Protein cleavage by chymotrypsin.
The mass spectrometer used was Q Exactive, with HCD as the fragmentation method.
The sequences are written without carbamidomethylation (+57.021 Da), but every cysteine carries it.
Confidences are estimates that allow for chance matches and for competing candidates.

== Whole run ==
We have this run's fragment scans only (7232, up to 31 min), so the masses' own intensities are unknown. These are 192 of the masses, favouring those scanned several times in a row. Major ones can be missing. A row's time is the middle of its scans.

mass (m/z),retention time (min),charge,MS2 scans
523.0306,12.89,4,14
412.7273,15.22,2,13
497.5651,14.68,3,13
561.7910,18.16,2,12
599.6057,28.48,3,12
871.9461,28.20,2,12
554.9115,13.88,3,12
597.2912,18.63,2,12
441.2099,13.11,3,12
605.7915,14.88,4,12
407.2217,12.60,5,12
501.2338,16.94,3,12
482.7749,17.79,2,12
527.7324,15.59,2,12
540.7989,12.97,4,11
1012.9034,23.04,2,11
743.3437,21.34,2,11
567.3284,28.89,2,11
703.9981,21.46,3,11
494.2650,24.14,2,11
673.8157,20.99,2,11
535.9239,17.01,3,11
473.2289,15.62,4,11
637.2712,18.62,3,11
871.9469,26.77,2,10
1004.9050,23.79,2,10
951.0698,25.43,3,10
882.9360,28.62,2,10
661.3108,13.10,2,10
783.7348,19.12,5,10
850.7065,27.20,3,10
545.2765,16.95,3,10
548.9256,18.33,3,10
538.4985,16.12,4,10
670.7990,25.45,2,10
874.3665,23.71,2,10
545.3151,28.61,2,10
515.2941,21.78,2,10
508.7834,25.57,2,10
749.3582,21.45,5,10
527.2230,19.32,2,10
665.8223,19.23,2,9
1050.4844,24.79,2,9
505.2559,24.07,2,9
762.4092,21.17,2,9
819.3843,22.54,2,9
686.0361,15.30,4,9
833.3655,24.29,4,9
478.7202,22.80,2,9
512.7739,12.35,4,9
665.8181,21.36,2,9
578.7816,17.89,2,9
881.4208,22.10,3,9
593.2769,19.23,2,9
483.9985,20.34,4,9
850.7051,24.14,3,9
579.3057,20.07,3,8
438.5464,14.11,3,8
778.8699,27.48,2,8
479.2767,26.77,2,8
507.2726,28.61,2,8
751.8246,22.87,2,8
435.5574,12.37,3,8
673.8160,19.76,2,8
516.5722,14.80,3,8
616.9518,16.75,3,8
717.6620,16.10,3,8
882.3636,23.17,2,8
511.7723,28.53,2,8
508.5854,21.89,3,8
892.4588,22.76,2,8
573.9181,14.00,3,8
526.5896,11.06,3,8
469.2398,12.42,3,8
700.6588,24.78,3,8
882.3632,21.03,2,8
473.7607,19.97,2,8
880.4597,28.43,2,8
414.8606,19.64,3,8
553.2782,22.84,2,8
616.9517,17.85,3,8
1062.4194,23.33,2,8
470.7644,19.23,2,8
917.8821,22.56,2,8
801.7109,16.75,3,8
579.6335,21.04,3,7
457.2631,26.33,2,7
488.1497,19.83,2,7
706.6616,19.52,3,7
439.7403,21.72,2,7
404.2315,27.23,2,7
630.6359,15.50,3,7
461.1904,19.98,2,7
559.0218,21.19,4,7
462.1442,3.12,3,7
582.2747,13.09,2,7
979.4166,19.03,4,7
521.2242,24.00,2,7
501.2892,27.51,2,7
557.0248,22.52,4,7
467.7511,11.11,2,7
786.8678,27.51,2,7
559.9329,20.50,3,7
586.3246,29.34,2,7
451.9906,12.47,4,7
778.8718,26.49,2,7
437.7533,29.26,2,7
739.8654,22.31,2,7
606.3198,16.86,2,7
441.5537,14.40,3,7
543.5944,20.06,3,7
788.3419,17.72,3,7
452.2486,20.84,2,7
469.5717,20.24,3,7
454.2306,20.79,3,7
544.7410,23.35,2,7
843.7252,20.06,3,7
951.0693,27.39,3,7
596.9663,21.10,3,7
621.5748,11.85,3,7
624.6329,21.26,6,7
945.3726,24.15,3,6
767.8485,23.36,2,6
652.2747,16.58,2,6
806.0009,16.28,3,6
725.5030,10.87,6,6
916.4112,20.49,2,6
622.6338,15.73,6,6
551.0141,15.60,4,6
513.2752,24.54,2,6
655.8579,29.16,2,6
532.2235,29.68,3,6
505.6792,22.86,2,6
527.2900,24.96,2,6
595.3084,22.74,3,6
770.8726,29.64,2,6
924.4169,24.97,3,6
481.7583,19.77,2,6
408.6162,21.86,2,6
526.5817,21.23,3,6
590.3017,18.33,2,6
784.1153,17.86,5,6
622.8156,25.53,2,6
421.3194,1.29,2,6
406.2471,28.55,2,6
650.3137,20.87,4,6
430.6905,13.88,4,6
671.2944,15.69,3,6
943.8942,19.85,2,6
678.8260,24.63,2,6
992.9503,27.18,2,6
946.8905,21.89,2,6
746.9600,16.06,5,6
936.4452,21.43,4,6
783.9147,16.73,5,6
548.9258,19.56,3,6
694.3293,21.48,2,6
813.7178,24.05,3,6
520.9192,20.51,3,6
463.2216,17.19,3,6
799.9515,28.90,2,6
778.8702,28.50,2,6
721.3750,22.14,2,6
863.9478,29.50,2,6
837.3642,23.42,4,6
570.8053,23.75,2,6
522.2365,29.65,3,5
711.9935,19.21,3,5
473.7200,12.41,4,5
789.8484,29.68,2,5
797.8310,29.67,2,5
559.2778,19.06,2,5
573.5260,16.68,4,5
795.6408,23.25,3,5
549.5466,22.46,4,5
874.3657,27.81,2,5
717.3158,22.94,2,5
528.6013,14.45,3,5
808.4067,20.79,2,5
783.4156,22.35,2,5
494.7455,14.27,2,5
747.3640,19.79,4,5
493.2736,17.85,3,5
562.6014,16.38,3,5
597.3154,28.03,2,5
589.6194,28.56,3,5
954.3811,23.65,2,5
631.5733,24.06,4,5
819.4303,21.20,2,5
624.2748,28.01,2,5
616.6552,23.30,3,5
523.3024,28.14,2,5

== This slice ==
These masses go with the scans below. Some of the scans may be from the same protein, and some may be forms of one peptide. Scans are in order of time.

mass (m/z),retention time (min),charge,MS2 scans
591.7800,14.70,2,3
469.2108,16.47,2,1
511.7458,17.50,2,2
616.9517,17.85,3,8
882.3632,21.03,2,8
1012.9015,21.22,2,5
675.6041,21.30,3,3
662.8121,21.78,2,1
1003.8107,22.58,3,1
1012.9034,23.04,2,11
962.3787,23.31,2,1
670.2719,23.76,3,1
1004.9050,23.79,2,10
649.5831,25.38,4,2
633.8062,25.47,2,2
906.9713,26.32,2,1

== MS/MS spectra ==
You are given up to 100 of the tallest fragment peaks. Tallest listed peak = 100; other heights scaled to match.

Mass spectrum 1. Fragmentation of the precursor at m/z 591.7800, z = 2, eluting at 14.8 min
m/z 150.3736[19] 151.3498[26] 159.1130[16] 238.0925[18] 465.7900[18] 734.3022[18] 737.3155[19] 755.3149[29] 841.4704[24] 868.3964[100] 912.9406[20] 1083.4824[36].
Assigned peaks:
755.3149 y5
868.3964 y6 +L
1083.4824 y8 +SQ
737.3155 y5-H2O
159.1130 a2
Top candidate: VSQLQRECY
Certainty: 90%
Alternative assignments: none

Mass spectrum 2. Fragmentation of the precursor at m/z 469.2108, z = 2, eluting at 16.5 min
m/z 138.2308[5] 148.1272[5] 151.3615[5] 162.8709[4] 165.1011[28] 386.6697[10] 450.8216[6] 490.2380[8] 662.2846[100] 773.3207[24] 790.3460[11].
Assigned peaks:
490.2380 y3 +REW
662.2846 y5 +GD
790.3460 y6 +Q
773.3207 y6-NH3
386.6697 y6-H2O++
Top candidate: FQGDREW
Certainty: 99%
Alternative assignments: none

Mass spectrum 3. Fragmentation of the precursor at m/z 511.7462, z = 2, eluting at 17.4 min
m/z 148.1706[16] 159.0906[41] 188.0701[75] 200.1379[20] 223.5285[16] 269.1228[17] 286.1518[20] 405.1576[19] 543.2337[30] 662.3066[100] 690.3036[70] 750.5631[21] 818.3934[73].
Assigned peaks:
286.1518 b2 +ER
543.2337 b4 +PC
690.3036 b5 +F
818.3934 b6 +K
269.1228 b2-NH3
662.3066 a5
405.1576 int PCF
159.0906 Imm-W
Top candidate: ERPCFKW
Certainty: 99%
Alternative assignments: none
Source protein: ADAMTS-like protein 2 (Adamtsl2, Q7TSK7)

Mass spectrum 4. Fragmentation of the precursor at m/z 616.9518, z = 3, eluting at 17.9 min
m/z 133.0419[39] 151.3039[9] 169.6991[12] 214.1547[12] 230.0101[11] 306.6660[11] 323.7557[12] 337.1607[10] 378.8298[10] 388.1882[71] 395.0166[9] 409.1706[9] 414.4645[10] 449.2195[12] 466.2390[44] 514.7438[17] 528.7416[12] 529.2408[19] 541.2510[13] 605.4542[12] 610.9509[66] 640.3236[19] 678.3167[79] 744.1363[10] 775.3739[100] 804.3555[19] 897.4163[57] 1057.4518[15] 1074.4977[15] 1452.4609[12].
Assigned peaks:
466.2390 y4
678.3167 y6 +PD
775.3739 y7 +P
388.1882 y7++
804.3555 y13++
1074.4977 b8
449.2195 y4-NH3
541.2510 b4-NH3
640.3236 b5-NH3
897.4163 b7-NH3
1057.4518 b8-NH3
528.7416 b8-H2O++
529.2408 b8-NH3++
214.1547 a2
610.9509 parent-H2O+++
133.0419 Imm-C(cam)
Top candidate: QLCRVQECPPDGRSF
Certainty: 90%
Alternative assignments: none
Source protein: ADAMTS-like protein 2 (Adamtsl2, Q7TSK7)

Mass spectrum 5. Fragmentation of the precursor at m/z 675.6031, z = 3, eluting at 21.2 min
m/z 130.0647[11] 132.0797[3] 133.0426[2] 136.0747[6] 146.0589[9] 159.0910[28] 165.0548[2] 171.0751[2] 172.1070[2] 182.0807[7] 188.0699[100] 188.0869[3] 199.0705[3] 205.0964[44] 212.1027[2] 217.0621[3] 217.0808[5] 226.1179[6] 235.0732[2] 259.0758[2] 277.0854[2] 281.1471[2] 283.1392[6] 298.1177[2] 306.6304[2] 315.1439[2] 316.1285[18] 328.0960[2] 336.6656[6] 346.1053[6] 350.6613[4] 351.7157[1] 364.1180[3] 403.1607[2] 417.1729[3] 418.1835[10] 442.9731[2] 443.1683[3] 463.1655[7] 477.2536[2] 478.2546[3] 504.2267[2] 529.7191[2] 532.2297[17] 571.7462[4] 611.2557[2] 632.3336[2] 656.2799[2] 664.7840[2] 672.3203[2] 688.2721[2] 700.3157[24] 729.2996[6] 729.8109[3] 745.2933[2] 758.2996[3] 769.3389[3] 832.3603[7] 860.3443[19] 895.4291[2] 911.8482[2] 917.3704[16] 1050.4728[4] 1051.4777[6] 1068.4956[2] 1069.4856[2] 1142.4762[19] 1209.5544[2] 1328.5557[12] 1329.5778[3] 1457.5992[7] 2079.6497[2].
Assigned peaks:
205.0964 y1 +W
418.1835 b3 +TCR
532.2297 b4 +N
315.1439 b5++ +P
700.3157 b6 +A
350.6613 b6++
860.3443 b7 +C
917.3704 b8 +G
1142.4762 b10 +PQ
571.7462 b10++
1328.5557 b11 +W
664.7840 b11++
1457.5992 b12 +E
729.2996 b12++
316.1285 y2-H2O
403.1607 y3-H2O
306.6304 b5-NH3++
672.3203 a6
199.0705 int SE-H2O
212.1027 int NP
217.0621 int M(+15.99)S-H2O
217.0808 int SE
226.1179 int PQ
235.0732 int M(+15.99)S
259.0758 int EM(+15.99)-H2O
277.0854 int EM(+15.99)
283.1392 int NPA
346.1053 int EM(+15.99)S-H2O
364.1180 int EM(+15.99)S
443.1683 int NPAC
463.1655 int WEM(+15.99)
611.2557 int PACGPQ
688.2721 int PQWEM(+15.99)
133.0426 Imm-C(cam)
159.0910 Imm-W
Top candidate: TCRNPACGPQWEM(+15.99)SEW
Certainty: 99%
Alternative assignments: none
Source protein: ADAMTS-like protein 2 (Adamtsl2, Q7TSK7)

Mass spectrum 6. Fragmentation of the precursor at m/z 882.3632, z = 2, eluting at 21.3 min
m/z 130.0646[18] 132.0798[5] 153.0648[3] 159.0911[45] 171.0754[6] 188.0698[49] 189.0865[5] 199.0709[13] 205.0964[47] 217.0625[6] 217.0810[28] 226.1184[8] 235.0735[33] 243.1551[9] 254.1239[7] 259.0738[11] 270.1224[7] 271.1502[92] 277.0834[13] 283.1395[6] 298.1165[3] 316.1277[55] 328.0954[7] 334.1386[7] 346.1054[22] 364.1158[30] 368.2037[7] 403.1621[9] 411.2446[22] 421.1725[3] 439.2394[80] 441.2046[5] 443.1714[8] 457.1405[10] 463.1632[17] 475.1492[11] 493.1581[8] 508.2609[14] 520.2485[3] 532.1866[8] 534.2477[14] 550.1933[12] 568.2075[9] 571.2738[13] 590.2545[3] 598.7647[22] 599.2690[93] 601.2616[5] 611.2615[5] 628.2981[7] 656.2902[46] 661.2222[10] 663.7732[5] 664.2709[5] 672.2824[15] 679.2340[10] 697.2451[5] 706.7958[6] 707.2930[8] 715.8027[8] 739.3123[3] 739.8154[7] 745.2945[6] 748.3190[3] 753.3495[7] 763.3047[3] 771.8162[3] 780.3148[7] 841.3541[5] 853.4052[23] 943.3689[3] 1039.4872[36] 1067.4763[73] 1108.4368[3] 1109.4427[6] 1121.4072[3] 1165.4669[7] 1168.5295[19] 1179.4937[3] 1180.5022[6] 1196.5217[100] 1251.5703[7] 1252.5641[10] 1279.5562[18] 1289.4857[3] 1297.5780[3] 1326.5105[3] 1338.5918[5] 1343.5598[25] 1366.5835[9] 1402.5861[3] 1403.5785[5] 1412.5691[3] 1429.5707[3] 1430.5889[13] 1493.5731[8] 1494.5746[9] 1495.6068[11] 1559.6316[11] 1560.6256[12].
Against scan 5, the neutral mass is about 261.08 Da lighter. Recurring here: scan 5's y1. Moved by the same mass, divided by the ion's charge: that scan's b4 to 271.1502 (b2 here), b6 to 439.2394 (b4 here), b7 to 599.2690 (b5 here), b8 to 656.2902 (b6 here), b10++ to 441.2046 (b8++ here).
Assigned peaks:
205.0964 y1 +W
334.1386 y2 +E
421.1725 y3 +S
568.2075 y4 +M(+15.99)
697.2451 y5 +E
1108.4368 y8 +PQW
1165.4669 y9 +G
1493.5731 y12 +PAC
271.1502 b2 +RN
368.2037 b3 +P
439.2394 b4 +A
599.2690 b5 +C
656.2902 b6 +G
753.3495 b7 +P
441.2046 b8++ +Q
1067.4763 b9 +W
534.2477 b9++
1196.5217 b10 +E
598.7647 b10++
1343.5598 b11 +M(+15.99)
672.2824 b11++
1430.5889 b12 +S
715.8027 b12++
1559.6316 b13 +E
780.3148 b13++
316.1277 y2-H2O
403.1621 y3-H2O
550.1933 y4-H2O
679.2340 y5-H2O
1429.5707 y12-CH4SO
254.1239 b2-NH3
1179.4937 b10-NH3
590.2545 b10-NH3++
1279.5562 b11-CH4SO
663.7732 b11-NH3++
1366.5835 b12-CH4SO
1412.5691 b12-H2O
706.7958 b12-H2O++
243.1551 a2
411.2446 a4
571.2738 a5
628.2981 a6
1039.4872 a9
1168.5295 a10
1402.5861 a12
189.0865 int SE-CO
199.0709 int SE-H2O
217.0625 int M(+15.99)S-H2O
217.0810 int SE
226.1184 int PQ
235.0735 int M(+15.99)S
259.0738 int EM(+15.99)-H2O
277.0834 int EM(+15.99)
283.1395 int NPA
346.1054 int EM(+15.99)S-H2O
364.1158 int EM(+15.99)S
443.1714 int NPAC
463.1632 int WEM(+15.99)
493.1581 int EM(+15.99)SE
611.2615 int PACGPQ
159.0911 Imm-W
664.2709 b11-NH3++ iso1
707.2930 b12-H2O++ iso1
1403.5785 a12 iso1
1494.5746 y12 iso1
1560.6256 b13 iso1
Top candidate: RNPACGPQWEM(+15.99)SEW
Certainty: 99%
Alternative assignments: none
Source protein: ADAMTS-like protein 2 (Adamtsl2, Q7TSK7)

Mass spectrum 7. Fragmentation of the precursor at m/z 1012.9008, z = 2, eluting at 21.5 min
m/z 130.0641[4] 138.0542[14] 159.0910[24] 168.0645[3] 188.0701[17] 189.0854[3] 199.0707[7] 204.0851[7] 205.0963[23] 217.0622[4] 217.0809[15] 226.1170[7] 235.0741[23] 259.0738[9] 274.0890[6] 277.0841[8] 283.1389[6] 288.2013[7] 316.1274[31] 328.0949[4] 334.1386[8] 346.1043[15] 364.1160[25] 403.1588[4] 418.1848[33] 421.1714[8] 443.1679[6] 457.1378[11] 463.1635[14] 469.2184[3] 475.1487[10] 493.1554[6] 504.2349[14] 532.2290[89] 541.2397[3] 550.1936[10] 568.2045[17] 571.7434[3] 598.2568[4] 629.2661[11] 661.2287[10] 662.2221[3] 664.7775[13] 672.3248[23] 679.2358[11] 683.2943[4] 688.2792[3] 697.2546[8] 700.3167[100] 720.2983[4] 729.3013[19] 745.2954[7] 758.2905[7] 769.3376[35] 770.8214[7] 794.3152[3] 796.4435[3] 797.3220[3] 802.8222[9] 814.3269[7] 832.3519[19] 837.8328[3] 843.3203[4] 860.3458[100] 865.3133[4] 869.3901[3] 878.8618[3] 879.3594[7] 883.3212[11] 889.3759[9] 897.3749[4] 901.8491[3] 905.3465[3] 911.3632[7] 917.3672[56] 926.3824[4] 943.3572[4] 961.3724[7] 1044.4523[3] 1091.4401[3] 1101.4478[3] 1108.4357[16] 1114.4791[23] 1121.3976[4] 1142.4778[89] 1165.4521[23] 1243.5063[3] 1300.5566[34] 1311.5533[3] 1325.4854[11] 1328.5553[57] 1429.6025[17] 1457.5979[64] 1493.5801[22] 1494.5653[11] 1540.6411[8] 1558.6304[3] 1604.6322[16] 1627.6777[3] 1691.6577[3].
Same neutral mass as scan 5, in a different charge state and at about the same time. The peaks in common include that scan's b8, b10, b10++, b11, b11++, b12, b12++ and y1.
Assigned peaks:
205.0963 y1 +W
334.1386 y2 +E
421.1714 y3 +S
568.2045 y4 +M(+15.99)
883.3212 y6 +WE
1108.4357 y8 +PQ
1165.4521 y9 +G
1325.4854 y10 +C
1493.5801 y12 +PA
418.1848 b3 +TCR
532.2290 b4 +N
700.3167 b6 +PA
860.3458 b7 +C
917.3672 b8 +G
1142.4778 b10 +PQ
571.7434 b10++
1328.5553 b11 +W
664.7775 b11++
1457.5979 b12 +E
729.3013 b12++
1604.6322 b13 +M(+15.99)
802.8222 b13++
1691.6577 b14 +S
316.1274 y2-H2O
403.1588 y3-H2O
550.1936 y4-H2O
679.2358 y5-H2O
865.3133 y6-H2O
683.2943 b6-NH3
843.3203 b7-NH3
720.2983 b12-H2O++
1540.6411 b13-CH4SO
901.8491 b15-H2O++
504.2349 a4
672.3248 a6
832.3519 a7
889.3759 a8
1114.4791 a10
1300.5566 a11
1429.6025 a12
189.0854 int SE-CO
199.0707 int SE-H2O
217.0622 int M(+15.99)S-H2O
217.0809 int SE
226.1170 int PQ
235.0741 int M(+15.99)S
259.0738 int EM(+15.99)-H2O
277.0841 int EM(+15.99)
283.1389 int NPA
346.1043 int EM(+15.99)S-H2O
364.1160 int EM(+15.99)S
443.1679 int NPAC
463.1635 int WEM(+15.99)
469.2184 int GPQW
493.1554 int EM(+15.99)SE
541.2397 int PQWE
159.0910 Imm-W
Top candidate: TCRNPACGPQWEM(+15.99)SEW
Certainty: 99%
Alternative assignments: none
Source protein: ADAMTS-like protein 2 (Adamtsl2, Q7TSK7)

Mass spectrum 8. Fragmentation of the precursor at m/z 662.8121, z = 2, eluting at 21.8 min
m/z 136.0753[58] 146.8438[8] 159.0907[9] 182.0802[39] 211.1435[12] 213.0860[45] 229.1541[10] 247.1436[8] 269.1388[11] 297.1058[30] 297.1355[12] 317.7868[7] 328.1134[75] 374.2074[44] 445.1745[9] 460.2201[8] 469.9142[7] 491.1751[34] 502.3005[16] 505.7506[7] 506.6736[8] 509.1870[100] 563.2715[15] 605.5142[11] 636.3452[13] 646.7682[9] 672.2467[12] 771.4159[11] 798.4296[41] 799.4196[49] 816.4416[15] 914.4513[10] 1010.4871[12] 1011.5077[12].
Assigned peaks:
182.0802 y1 +Y
297.1058 y2 +D
509.1870 y4 +PD
672.2467 y5 +Y
1010.4871 y8 +KPL
505.7506 y8++
816.4416 b6
491.1751 y4-H2O
297.1355 b2-H2O
636.3452 b5-NH3
798.4296 b6-H2O
799.4196 b6-NH3
1011.5077 b8-NH3
563.2715 b9-H2O++
211.1435 int PL
213.0860 int PD
328.1134 int PDD
374.2074 int PLY
502.3005 int KPLY
136.0753 Imm-Y
159.0907 Imm-W
Top candidate: QWKPLYPDDY
Certainty: 99%
Alternative assignments: none
Source protein: ADAMTS-like protein 2 (Adamtsl2, Q7TSK7)

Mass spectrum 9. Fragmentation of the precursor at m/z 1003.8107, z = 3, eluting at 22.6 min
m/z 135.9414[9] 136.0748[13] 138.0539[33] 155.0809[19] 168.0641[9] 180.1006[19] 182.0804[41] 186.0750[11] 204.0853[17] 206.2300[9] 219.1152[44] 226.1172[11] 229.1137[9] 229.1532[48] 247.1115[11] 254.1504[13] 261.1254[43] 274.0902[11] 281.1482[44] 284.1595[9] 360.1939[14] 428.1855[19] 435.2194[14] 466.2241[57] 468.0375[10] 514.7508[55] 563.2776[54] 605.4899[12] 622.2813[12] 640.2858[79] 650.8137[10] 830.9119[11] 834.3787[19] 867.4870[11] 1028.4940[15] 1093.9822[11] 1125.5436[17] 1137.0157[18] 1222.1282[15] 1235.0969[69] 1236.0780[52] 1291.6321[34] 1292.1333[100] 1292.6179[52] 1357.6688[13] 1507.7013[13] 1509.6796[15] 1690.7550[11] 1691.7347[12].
Assigned peaks:
182.0804 y1 +Y
281.1482 y2 +V
428.1855 y3 +M(+15.99)
1690.7550 y15
155.0809 b2 +GP
640.2858 b6
834.3787 b8 +PP
466.2241 b9++ +P
1028.4940 b10 +P
514.7508 b10++
1125.5436 b11 +P
563.2776 b11++
1137.0157 b22++
1235.0969 b24++ +PV
1291.6321 b25++ +L
622.2813 b6-H2O
219.1152 int M(+15.99)V-CO
226.1172 int PQ
247.1115 int M(+15.99)V
261.1254 int LM(+15.99)
284.1595 int SPV
360.1939 int VLM(+15.99)
136.0748 Imm-Y
1292.1333 b25++ iso1
Top candidate: GPQYGHPPPPPPPPEYGPHADSPVLM(+15.99)VY
Certainty: 90%
Alternative assignments: none

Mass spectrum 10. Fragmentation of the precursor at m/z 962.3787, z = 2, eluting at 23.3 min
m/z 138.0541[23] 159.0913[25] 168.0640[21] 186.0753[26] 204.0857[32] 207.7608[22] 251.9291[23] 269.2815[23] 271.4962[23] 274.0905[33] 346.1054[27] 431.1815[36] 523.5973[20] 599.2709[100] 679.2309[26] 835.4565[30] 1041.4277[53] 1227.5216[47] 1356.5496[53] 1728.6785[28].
Compared with scan 7, this peptide measures about 101.04 Da lighter. Moved by the same mass: scan 7's b4 to 431.1815 (b3 here), b6 to 599.2709 (b5 here), b10 to 1041.4277 (b9 here), b11 to 1227.5216 (b10 here), b12 to 1356.5496 (b11 here).
Assigned peaks:
431.1815 b3 +CRN
599.2709 b5 +PA
1041.4277 b9
1227.5216 b10 +W
1356.5496 b11 +E
679.2309 y5-H2O
159.0913 Imm-W
Top candidate: CRNPACGPQWEM(+15.99)SEW
Certainty: 90%
Alternative assignments: none
Source protein: ADAMTS-like protein 2 (Adamtsl2, Q7TSK7)

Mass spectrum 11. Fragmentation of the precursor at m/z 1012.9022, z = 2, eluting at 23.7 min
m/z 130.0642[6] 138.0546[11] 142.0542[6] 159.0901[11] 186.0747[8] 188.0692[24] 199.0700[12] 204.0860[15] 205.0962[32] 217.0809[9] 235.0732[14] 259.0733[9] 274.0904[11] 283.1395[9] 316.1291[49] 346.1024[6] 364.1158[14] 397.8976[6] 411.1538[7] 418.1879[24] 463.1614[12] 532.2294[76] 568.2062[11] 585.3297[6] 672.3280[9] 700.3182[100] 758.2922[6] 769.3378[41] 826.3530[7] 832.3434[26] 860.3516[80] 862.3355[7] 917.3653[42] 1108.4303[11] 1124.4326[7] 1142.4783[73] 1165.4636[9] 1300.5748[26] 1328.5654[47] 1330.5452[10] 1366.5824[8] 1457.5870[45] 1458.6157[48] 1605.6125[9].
Same neutral mass as scan 5, at another charge, but 3 min later. The peaks in common include that scan's b4, b6, b7, b8, b10, b11, b12 and y1.
Assigned peaks:
205.0962 y1 +W
568.2062 y4 +M(+15.99)SE
1108.4303 y8
1165.4636 y9 +G
418.1879 b3 +TCR
532.2294 b4 +N
700.3182 b6 +PA
860.3516 b7 +C
917.3653 b8 +G
1142.4783 b10 +PQ
1328.5654 b11 +W
1457.5870 b12 +E
316.1291 y2-H2O
672.3280 a6
199.0700 int SE-H2O
217.0809 int SE
235.0732 int M(+15.99)S
283.1395 int NPA
364.1158 int EM(+15.99)S
463.1614 int WEM(+15.99)
159.0901 Imm-W
Top candidate: TCRNPACGPQWEM(+15.99)SEW
Certainty: 99%
Alternative assignments: none
Source protein: ADAMTS-like protein 2 (Adamtsl2, Q7TSK7)

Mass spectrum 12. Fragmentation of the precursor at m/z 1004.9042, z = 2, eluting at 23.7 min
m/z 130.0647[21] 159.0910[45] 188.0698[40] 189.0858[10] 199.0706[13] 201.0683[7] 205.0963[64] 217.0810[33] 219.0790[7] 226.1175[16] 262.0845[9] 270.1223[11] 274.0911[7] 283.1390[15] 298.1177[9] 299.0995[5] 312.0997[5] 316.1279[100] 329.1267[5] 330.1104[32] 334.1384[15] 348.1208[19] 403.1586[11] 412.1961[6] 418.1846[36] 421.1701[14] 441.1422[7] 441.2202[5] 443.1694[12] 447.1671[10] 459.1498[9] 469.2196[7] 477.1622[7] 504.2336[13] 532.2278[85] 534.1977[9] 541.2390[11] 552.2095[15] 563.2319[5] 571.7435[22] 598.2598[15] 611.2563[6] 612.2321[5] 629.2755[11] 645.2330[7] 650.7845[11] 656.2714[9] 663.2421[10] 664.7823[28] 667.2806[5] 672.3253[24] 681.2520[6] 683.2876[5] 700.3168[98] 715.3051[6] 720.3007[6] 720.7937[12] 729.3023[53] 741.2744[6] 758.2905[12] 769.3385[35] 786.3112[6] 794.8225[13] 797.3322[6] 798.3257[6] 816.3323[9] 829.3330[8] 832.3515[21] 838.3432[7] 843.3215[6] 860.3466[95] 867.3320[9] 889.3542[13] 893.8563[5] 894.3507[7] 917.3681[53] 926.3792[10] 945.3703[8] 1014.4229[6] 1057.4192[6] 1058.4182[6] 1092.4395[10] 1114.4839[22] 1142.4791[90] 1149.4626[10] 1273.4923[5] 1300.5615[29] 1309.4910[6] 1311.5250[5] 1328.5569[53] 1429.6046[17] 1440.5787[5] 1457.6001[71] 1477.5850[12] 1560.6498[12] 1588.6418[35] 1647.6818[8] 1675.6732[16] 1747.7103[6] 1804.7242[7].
Relative to scan 7, this peptide measures about 15.99 Da lighter. The peaks in common include that scan's b10++, b11, b11++, b12, b12++, y1, y2 and y3. Moved by the same mass, divided by the ion's charge: scan 7's b13 to 1588.6418, b13++ to 794.8225, b14 to 1675.6732, y4 to 552.2095, y6 to 867.3320.
Assigned peaks:
205.0963 y1 +W
334.1384 y2 +E
421.1701 y3 +S
552.2095 y4 +M
681.2520 y5 +E
867.3320 y6 +W
1092.4395 y8 +PQ
1149.4626 y9 +G
1309.4910 y10 +C
1477.5850 y12 +PA
1747.7103 y14 +RN
262.0845 b2 +TC
418.1846 b3 +R
532.2278 b4 +N
629.2755 b5 +P
700.3168 b6 +A
860.3466 b7 +C
917.3681 b8 +G
1014.4229 b9 +P
1142.4791 b10 +Q
571.7435 b10++
1328.5569 b11 +W
664.7823 b11++
1457.6001 b12 +E
729.3023 b12++
1588.6418 b13 +M
794.8225 b13++
1675.6732 b14 +S
838.3432 b14++
1804.7242 b15 +E
316.1279 y2-H2O
403.1586 y3-H2O
534.1977 y4-H2O
663.2421 y5-H2O
945.3703 y15-H2O++
683.2876 b6-NH3
843.3215 b7-NH3
563.2319 b10-NH3++
1311.5250 b11-NH3
656.2714 b11-NH3++
1440.5787 b12-NH3
720.3007 b12-H2O++
720.7937 b12-NH3++
786.3112 b13-NH3++
829.3330 b14-H2O++
893.8563 b15-H2O++
894.3507 b15-NH3++
504.2336 a4
672.3253 a6
832.3515 a7
1114.4839 a10
1300.5615 a11
1429.6046 a12
1560.6498 a13
1647.6818 a14
189.0858 int SE-CO
199.0706 int SE-H2O
201.0683 int MS-H2O
217.0810 int SE
219.0790 int MS
226.1175 int PQ
283.1390 int NPA
329.1267 int PAC
330.1104 int EMS-H2O
348.1208 int EMS
412.1961 int PQW
443.1694 int NPAC
447.1671 int WEM
469.2196 int GPQW
477.1622 int EMSE
541.2390 int PQWE
611.2563 int PACGPQ
159.0910 Imm-W
Top candidate: TCRNPACGPQWEMSEW
Certainty: 99%
Alternative assignments: none
Source protein: ADAMTS-like protein 2 (Adamtsl2, Q7TSK7)

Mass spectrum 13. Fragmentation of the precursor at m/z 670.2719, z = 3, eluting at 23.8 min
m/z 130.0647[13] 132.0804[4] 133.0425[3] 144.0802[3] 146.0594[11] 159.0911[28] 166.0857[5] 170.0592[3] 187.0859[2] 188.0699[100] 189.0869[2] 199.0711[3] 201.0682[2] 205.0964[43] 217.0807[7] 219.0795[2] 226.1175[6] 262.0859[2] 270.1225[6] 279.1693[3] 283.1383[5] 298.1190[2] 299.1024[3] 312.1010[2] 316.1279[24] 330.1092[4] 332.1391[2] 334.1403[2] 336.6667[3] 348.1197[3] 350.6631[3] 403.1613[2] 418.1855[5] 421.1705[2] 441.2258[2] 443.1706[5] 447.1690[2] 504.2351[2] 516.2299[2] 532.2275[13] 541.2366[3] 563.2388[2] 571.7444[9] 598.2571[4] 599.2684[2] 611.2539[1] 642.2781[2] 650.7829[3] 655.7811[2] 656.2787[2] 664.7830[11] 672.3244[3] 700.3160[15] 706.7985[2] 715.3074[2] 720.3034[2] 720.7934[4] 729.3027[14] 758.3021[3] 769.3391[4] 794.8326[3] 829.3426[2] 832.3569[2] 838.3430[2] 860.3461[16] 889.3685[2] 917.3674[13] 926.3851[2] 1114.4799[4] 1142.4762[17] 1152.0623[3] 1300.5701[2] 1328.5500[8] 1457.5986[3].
Same neutral mass as scan 12, in a different charge state and at about the same time. The peaks in common include scan 12's b11, b11++, b12, b12++, b14++, y1, y2 and y3.
Assigned peaks:
205.0964 y1 +W
334.1403 y2 +E
421.1705 y3 +S
262.0859 b2 +TC
418.1855 b3 +R
532.2275 b4 +N
700.3160 b6 +PA
350.6631 b6++
860.3461 b7 +C
917.3674 b8 +G
1142.4762 b10 +PQ
571.7444 b10++
1328.5500 b11 +W
664.7830 b11++
1457.5986 b12 +E
729.3027 b12++
838.3430 b14++ +MS
187.0859 y1-H2O
316.1279 y2-H2O
403.1613 y3-H2O
655.7811 b11-H2O++
720.3034 b12-H2O++
720.7934 b12-NH3++
829.3426 b14-H2O++
504.2351 a4
672.3244 a6
832.3569 a7
889.3685 a8
1114.4799 a10
1300.5701 a11
189.0869 int SE-CO
199.0711 int SE-H2O
201.0682 int MS-H2O
217.0807 int SE
219.0795 int MS
226.1175 int PQ
283.1383 int NPA
330.1092 int EMS-H2O
348.1197 int EMS
443.1706 int NPAC
447.1690 int WEM
541.2366 int PQWE
611.2539 int PACGPQ
133.0425 Imm-C(cam)
159.0911 Imm-W
656.2787 b11-H2O++ iso1
Top candidate: TCRNPACGPQWEMSEW
Certainty: 99%
Alternative assignments: none
Source protein: ADAMTS-like protein 2 (Adamtsl2, Q7TSK7)

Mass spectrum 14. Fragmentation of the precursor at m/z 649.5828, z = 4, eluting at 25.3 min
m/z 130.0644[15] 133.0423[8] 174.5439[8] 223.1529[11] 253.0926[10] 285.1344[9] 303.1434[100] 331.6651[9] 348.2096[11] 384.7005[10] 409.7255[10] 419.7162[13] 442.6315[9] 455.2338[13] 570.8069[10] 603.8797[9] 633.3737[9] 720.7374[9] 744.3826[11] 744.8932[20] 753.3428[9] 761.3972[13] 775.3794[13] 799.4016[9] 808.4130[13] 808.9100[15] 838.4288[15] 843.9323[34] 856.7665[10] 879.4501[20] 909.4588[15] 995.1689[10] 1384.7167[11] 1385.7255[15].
Assigned peaks:
303.1434 y2 +HF
775.3794 y6
744.3826 y12++
808.4130 y13++ +Q
843.9323 y14++ +A
879.4501 y15++ +A
838.4288 b7
419.7162 b7++
909.4588 b8 +A
455.2338 b8++
285.1344 y2-H2O
799.4016 y13-H2O++
253.0926 int HD
133.0423 Imm-C(cam)
808.9100 y13++ iso1
Top candidate: LKHDLCAAAQENTRVIVEMIHF
Certainty: 90%
Alternative assignments: none

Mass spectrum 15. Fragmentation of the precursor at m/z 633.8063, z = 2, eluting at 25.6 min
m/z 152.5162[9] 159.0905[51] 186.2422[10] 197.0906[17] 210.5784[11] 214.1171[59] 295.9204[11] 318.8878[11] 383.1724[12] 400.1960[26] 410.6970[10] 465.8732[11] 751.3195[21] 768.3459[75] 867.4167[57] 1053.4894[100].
Assigned peaks:
867.4167 y7
1053.4894 y8 +W
214.1171 b3 +VGG
400.1960 b4 +W
159.0905 Imm-W
Top candidate: VGGWNEGEKKY
Certainty: 50%
Alternative assignments: something else (prob. 50%)

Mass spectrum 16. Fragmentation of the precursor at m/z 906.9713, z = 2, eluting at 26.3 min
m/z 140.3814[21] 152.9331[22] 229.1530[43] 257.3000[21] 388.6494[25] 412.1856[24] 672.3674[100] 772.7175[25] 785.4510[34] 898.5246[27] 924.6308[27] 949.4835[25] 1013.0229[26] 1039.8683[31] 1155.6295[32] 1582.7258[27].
Assigned peaks:
229.1530 y2 +PL
672.3674 y6
785.4510 y7 +L
898.5246 y8 +L
1155.6295 y10 +EQ
412.1856 b5-H2O
Top candidate: AASEAEVEQLLSERAPL
Certainty: 90%
Alternative assignments: none

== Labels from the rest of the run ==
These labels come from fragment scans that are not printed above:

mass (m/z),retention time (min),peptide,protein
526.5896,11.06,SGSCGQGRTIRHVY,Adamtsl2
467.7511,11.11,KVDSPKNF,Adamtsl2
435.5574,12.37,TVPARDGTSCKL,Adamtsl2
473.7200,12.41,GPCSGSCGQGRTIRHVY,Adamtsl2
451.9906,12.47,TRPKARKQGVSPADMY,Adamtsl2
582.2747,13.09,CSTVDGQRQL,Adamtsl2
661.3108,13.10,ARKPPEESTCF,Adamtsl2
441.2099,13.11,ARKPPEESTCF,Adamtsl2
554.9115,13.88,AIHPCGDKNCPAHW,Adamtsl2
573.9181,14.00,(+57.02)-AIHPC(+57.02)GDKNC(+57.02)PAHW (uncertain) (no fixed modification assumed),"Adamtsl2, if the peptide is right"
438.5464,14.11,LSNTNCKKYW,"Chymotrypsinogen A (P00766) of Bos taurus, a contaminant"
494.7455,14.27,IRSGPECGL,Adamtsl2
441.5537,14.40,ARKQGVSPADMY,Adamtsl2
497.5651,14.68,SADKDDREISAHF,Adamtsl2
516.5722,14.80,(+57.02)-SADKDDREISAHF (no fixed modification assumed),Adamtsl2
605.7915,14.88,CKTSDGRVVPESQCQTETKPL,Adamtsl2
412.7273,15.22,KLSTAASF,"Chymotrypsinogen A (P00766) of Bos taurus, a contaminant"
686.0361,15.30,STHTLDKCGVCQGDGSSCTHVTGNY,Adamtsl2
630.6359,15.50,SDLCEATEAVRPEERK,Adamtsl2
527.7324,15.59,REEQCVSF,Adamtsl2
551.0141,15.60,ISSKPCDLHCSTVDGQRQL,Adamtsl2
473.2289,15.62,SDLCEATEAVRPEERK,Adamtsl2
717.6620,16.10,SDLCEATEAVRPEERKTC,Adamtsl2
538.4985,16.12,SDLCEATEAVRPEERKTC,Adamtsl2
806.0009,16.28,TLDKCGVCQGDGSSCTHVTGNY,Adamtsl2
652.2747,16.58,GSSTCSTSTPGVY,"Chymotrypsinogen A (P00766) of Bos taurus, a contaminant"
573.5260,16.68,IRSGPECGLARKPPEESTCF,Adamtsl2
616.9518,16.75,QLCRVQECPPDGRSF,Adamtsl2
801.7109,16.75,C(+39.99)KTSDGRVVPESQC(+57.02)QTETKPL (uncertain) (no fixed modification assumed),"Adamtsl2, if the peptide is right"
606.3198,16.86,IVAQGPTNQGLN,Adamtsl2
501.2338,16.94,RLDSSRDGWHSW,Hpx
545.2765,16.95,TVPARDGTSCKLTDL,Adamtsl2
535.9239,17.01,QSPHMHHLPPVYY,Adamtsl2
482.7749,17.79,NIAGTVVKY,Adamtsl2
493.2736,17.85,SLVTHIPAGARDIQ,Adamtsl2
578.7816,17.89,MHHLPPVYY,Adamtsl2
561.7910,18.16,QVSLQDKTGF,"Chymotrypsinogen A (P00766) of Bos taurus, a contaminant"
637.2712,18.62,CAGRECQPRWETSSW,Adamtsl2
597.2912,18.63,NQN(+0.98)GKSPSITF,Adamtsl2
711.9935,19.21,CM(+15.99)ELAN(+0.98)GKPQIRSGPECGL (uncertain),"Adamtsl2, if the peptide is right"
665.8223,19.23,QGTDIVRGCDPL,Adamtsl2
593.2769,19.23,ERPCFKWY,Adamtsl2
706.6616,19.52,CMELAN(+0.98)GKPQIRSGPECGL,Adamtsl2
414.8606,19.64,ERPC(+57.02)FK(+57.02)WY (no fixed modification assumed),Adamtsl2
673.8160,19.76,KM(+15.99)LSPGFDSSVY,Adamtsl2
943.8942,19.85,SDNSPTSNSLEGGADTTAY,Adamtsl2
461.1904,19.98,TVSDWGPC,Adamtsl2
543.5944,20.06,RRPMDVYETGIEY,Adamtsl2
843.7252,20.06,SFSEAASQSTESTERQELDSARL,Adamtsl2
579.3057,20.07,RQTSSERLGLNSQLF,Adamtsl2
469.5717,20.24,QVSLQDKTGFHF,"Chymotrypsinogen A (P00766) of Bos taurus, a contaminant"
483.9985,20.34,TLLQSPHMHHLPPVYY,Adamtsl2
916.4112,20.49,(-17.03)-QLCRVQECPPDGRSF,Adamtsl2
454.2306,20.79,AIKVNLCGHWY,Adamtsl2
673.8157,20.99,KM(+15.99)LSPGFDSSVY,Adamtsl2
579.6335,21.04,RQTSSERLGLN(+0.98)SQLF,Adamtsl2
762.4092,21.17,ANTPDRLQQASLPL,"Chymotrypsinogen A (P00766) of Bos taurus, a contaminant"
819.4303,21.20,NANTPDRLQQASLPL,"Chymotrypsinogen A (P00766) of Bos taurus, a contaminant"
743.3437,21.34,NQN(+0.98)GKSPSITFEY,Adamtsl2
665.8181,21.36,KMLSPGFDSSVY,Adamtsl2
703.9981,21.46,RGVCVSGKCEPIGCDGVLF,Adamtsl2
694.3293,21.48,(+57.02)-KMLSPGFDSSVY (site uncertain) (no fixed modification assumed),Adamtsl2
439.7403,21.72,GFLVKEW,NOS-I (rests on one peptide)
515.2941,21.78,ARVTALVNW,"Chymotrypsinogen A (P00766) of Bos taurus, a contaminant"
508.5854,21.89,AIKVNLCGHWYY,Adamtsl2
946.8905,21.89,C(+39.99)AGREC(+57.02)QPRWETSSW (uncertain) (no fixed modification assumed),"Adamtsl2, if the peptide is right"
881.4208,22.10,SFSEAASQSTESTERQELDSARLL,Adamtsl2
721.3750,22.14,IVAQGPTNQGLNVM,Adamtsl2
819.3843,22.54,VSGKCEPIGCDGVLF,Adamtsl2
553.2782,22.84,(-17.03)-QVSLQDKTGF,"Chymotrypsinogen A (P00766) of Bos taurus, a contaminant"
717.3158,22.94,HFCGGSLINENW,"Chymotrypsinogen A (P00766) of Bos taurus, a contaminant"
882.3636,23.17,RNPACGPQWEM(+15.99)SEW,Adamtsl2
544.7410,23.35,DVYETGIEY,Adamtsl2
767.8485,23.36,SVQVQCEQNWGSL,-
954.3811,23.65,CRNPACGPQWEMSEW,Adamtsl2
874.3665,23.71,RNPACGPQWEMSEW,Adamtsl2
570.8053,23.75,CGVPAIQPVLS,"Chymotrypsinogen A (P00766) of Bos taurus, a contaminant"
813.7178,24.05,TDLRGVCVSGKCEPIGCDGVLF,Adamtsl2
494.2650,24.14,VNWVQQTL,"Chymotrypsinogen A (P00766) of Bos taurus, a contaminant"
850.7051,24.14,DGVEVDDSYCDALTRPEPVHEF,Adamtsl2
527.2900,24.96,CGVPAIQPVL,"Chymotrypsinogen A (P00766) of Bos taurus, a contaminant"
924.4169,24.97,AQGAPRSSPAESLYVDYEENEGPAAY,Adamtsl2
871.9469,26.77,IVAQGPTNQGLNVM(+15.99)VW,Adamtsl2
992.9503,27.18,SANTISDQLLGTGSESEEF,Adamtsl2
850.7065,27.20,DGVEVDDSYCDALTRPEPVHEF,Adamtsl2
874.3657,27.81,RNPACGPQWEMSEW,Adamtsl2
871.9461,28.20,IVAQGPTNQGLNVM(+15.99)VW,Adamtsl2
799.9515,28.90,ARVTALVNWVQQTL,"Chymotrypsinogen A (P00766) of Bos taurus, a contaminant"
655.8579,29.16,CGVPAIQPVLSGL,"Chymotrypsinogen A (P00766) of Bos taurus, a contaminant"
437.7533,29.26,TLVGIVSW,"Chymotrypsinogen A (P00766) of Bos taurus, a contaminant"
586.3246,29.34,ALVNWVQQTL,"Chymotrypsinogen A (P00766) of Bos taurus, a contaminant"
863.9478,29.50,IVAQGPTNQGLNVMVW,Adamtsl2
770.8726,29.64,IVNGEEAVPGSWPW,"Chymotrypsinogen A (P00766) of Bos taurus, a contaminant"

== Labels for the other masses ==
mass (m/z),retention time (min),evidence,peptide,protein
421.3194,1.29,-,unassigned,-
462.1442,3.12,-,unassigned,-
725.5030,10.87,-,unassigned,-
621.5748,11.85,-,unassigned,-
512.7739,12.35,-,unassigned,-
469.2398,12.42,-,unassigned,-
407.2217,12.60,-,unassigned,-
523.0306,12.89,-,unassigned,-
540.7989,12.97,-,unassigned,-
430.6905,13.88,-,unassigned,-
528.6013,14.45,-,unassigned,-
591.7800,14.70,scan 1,VSQLQRECY,-
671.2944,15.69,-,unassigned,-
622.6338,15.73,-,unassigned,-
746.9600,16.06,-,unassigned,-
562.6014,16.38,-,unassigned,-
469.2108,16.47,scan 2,FQGDREW,-
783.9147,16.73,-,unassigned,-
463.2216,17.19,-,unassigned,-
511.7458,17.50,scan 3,ERPCFKW,Adamtsl2
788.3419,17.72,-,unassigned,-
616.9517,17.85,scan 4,QLCRVQECPPDGRSF,Adamtsl2
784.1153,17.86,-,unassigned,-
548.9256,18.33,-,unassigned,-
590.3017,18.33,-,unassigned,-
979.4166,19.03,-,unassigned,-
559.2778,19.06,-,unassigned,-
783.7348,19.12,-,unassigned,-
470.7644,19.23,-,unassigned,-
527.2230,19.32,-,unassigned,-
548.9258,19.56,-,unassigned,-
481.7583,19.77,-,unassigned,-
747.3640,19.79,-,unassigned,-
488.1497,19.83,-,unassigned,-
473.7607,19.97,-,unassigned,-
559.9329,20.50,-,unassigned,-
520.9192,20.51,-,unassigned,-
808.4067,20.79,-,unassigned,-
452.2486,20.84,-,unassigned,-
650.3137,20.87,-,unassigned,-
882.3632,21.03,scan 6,RNPACGPQWEM(+15.99)SEW,Adamtsl2
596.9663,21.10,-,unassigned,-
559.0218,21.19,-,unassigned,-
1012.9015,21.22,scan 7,TCRNPACGPQWEM(+15.99)SEW,Adamtsl2
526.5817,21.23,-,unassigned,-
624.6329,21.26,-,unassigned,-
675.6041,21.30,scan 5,TCRNPACGPQWEM(+15.99)SEW,Adamtsl2
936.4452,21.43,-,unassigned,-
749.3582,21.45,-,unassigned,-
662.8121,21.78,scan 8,QWKPLYPDDY,Adamtsl2
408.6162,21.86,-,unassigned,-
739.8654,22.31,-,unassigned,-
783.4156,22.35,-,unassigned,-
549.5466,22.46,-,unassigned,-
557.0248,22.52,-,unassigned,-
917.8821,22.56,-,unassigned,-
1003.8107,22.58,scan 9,GPQYGHPPPPPPPPEYGPHADSPVLM(+15.99)VY,-
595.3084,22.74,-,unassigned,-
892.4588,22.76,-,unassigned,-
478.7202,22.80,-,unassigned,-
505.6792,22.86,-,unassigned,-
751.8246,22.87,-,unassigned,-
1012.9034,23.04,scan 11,TCRNPACGPQWEM(+15.99)SEW,Adamtsl2
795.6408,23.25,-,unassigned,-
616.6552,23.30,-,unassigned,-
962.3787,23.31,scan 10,CRNPACGPQWEM(+15.99)SEW,Adamtsl2
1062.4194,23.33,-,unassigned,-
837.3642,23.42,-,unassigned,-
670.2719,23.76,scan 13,TCRNPACGPQWEMSEW,Adamtsl2
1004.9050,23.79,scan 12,TCRNPACGPQWEMSEW,Adamtsl2
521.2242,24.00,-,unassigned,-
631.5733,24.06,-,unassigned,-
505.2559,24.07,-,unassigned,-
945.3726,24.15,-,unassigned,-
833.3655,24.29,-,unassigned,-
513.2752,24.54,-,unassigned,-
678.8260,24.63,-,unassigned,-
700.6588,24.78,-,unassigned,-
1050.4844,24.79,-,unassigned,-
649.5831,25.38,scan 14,LKHDLCAAAQENTRVIVEMIHF,-
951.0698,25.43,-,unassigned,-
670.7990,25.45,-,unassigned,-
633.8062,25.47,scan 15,VGGWNEGEKKY (uncertain),-
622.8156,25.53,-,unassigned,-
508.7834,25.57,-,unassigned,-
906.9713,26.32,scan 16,AASEAEVEQLLSERAPL,-
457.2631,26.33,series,"probably an ethoxylated polymer, one of a series 44.026 Da apart in neutral mass",-
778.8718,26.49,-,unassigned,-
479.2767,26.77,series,"probably an ethoxylated polymer, one of a series 44.026 Da apart in neutral mass",-
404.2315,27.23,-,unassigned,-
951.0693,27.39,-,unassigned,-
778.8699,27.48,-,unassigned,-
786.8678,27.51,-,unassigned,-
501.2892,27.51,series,"probably an ethoxylated polymer, one of a series 44.026 Da apart in neutral mass",-
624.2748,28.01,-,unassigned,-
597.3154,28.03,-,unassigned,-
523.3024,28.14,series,"probably an ethoxylated polymer, one of a series 44.026 Da apart in neutral mass",-
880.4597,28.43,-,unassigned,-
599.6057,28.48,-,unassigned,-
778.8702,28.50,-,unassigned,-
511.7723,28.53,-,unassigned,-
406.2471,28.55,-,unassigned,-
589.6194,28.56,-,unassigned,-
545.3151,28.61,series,"probably an ethoxylated polymer, one of a series 44.026 Da apart in neutral mass",-
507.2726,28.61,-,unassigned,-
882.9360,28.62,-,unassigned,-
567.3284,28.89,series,"probably an ethoxylated polymer, one of a series 44.026 Da apart in neutral mass",-
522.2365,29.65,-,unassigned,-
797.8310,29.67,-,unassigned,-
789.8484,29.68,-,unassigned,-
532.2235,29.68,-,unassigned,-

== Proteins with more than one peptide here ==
- Scans 3, 4, 5, 6, 7, 8, 10, 11, 12 and 13: 6 peptides of ADAMTS-like protein 2 (Adamtsl2, Q7TSK7). These scans cover residues 98-112, 131-140, 685-700 and 857-863 of its 957 residues.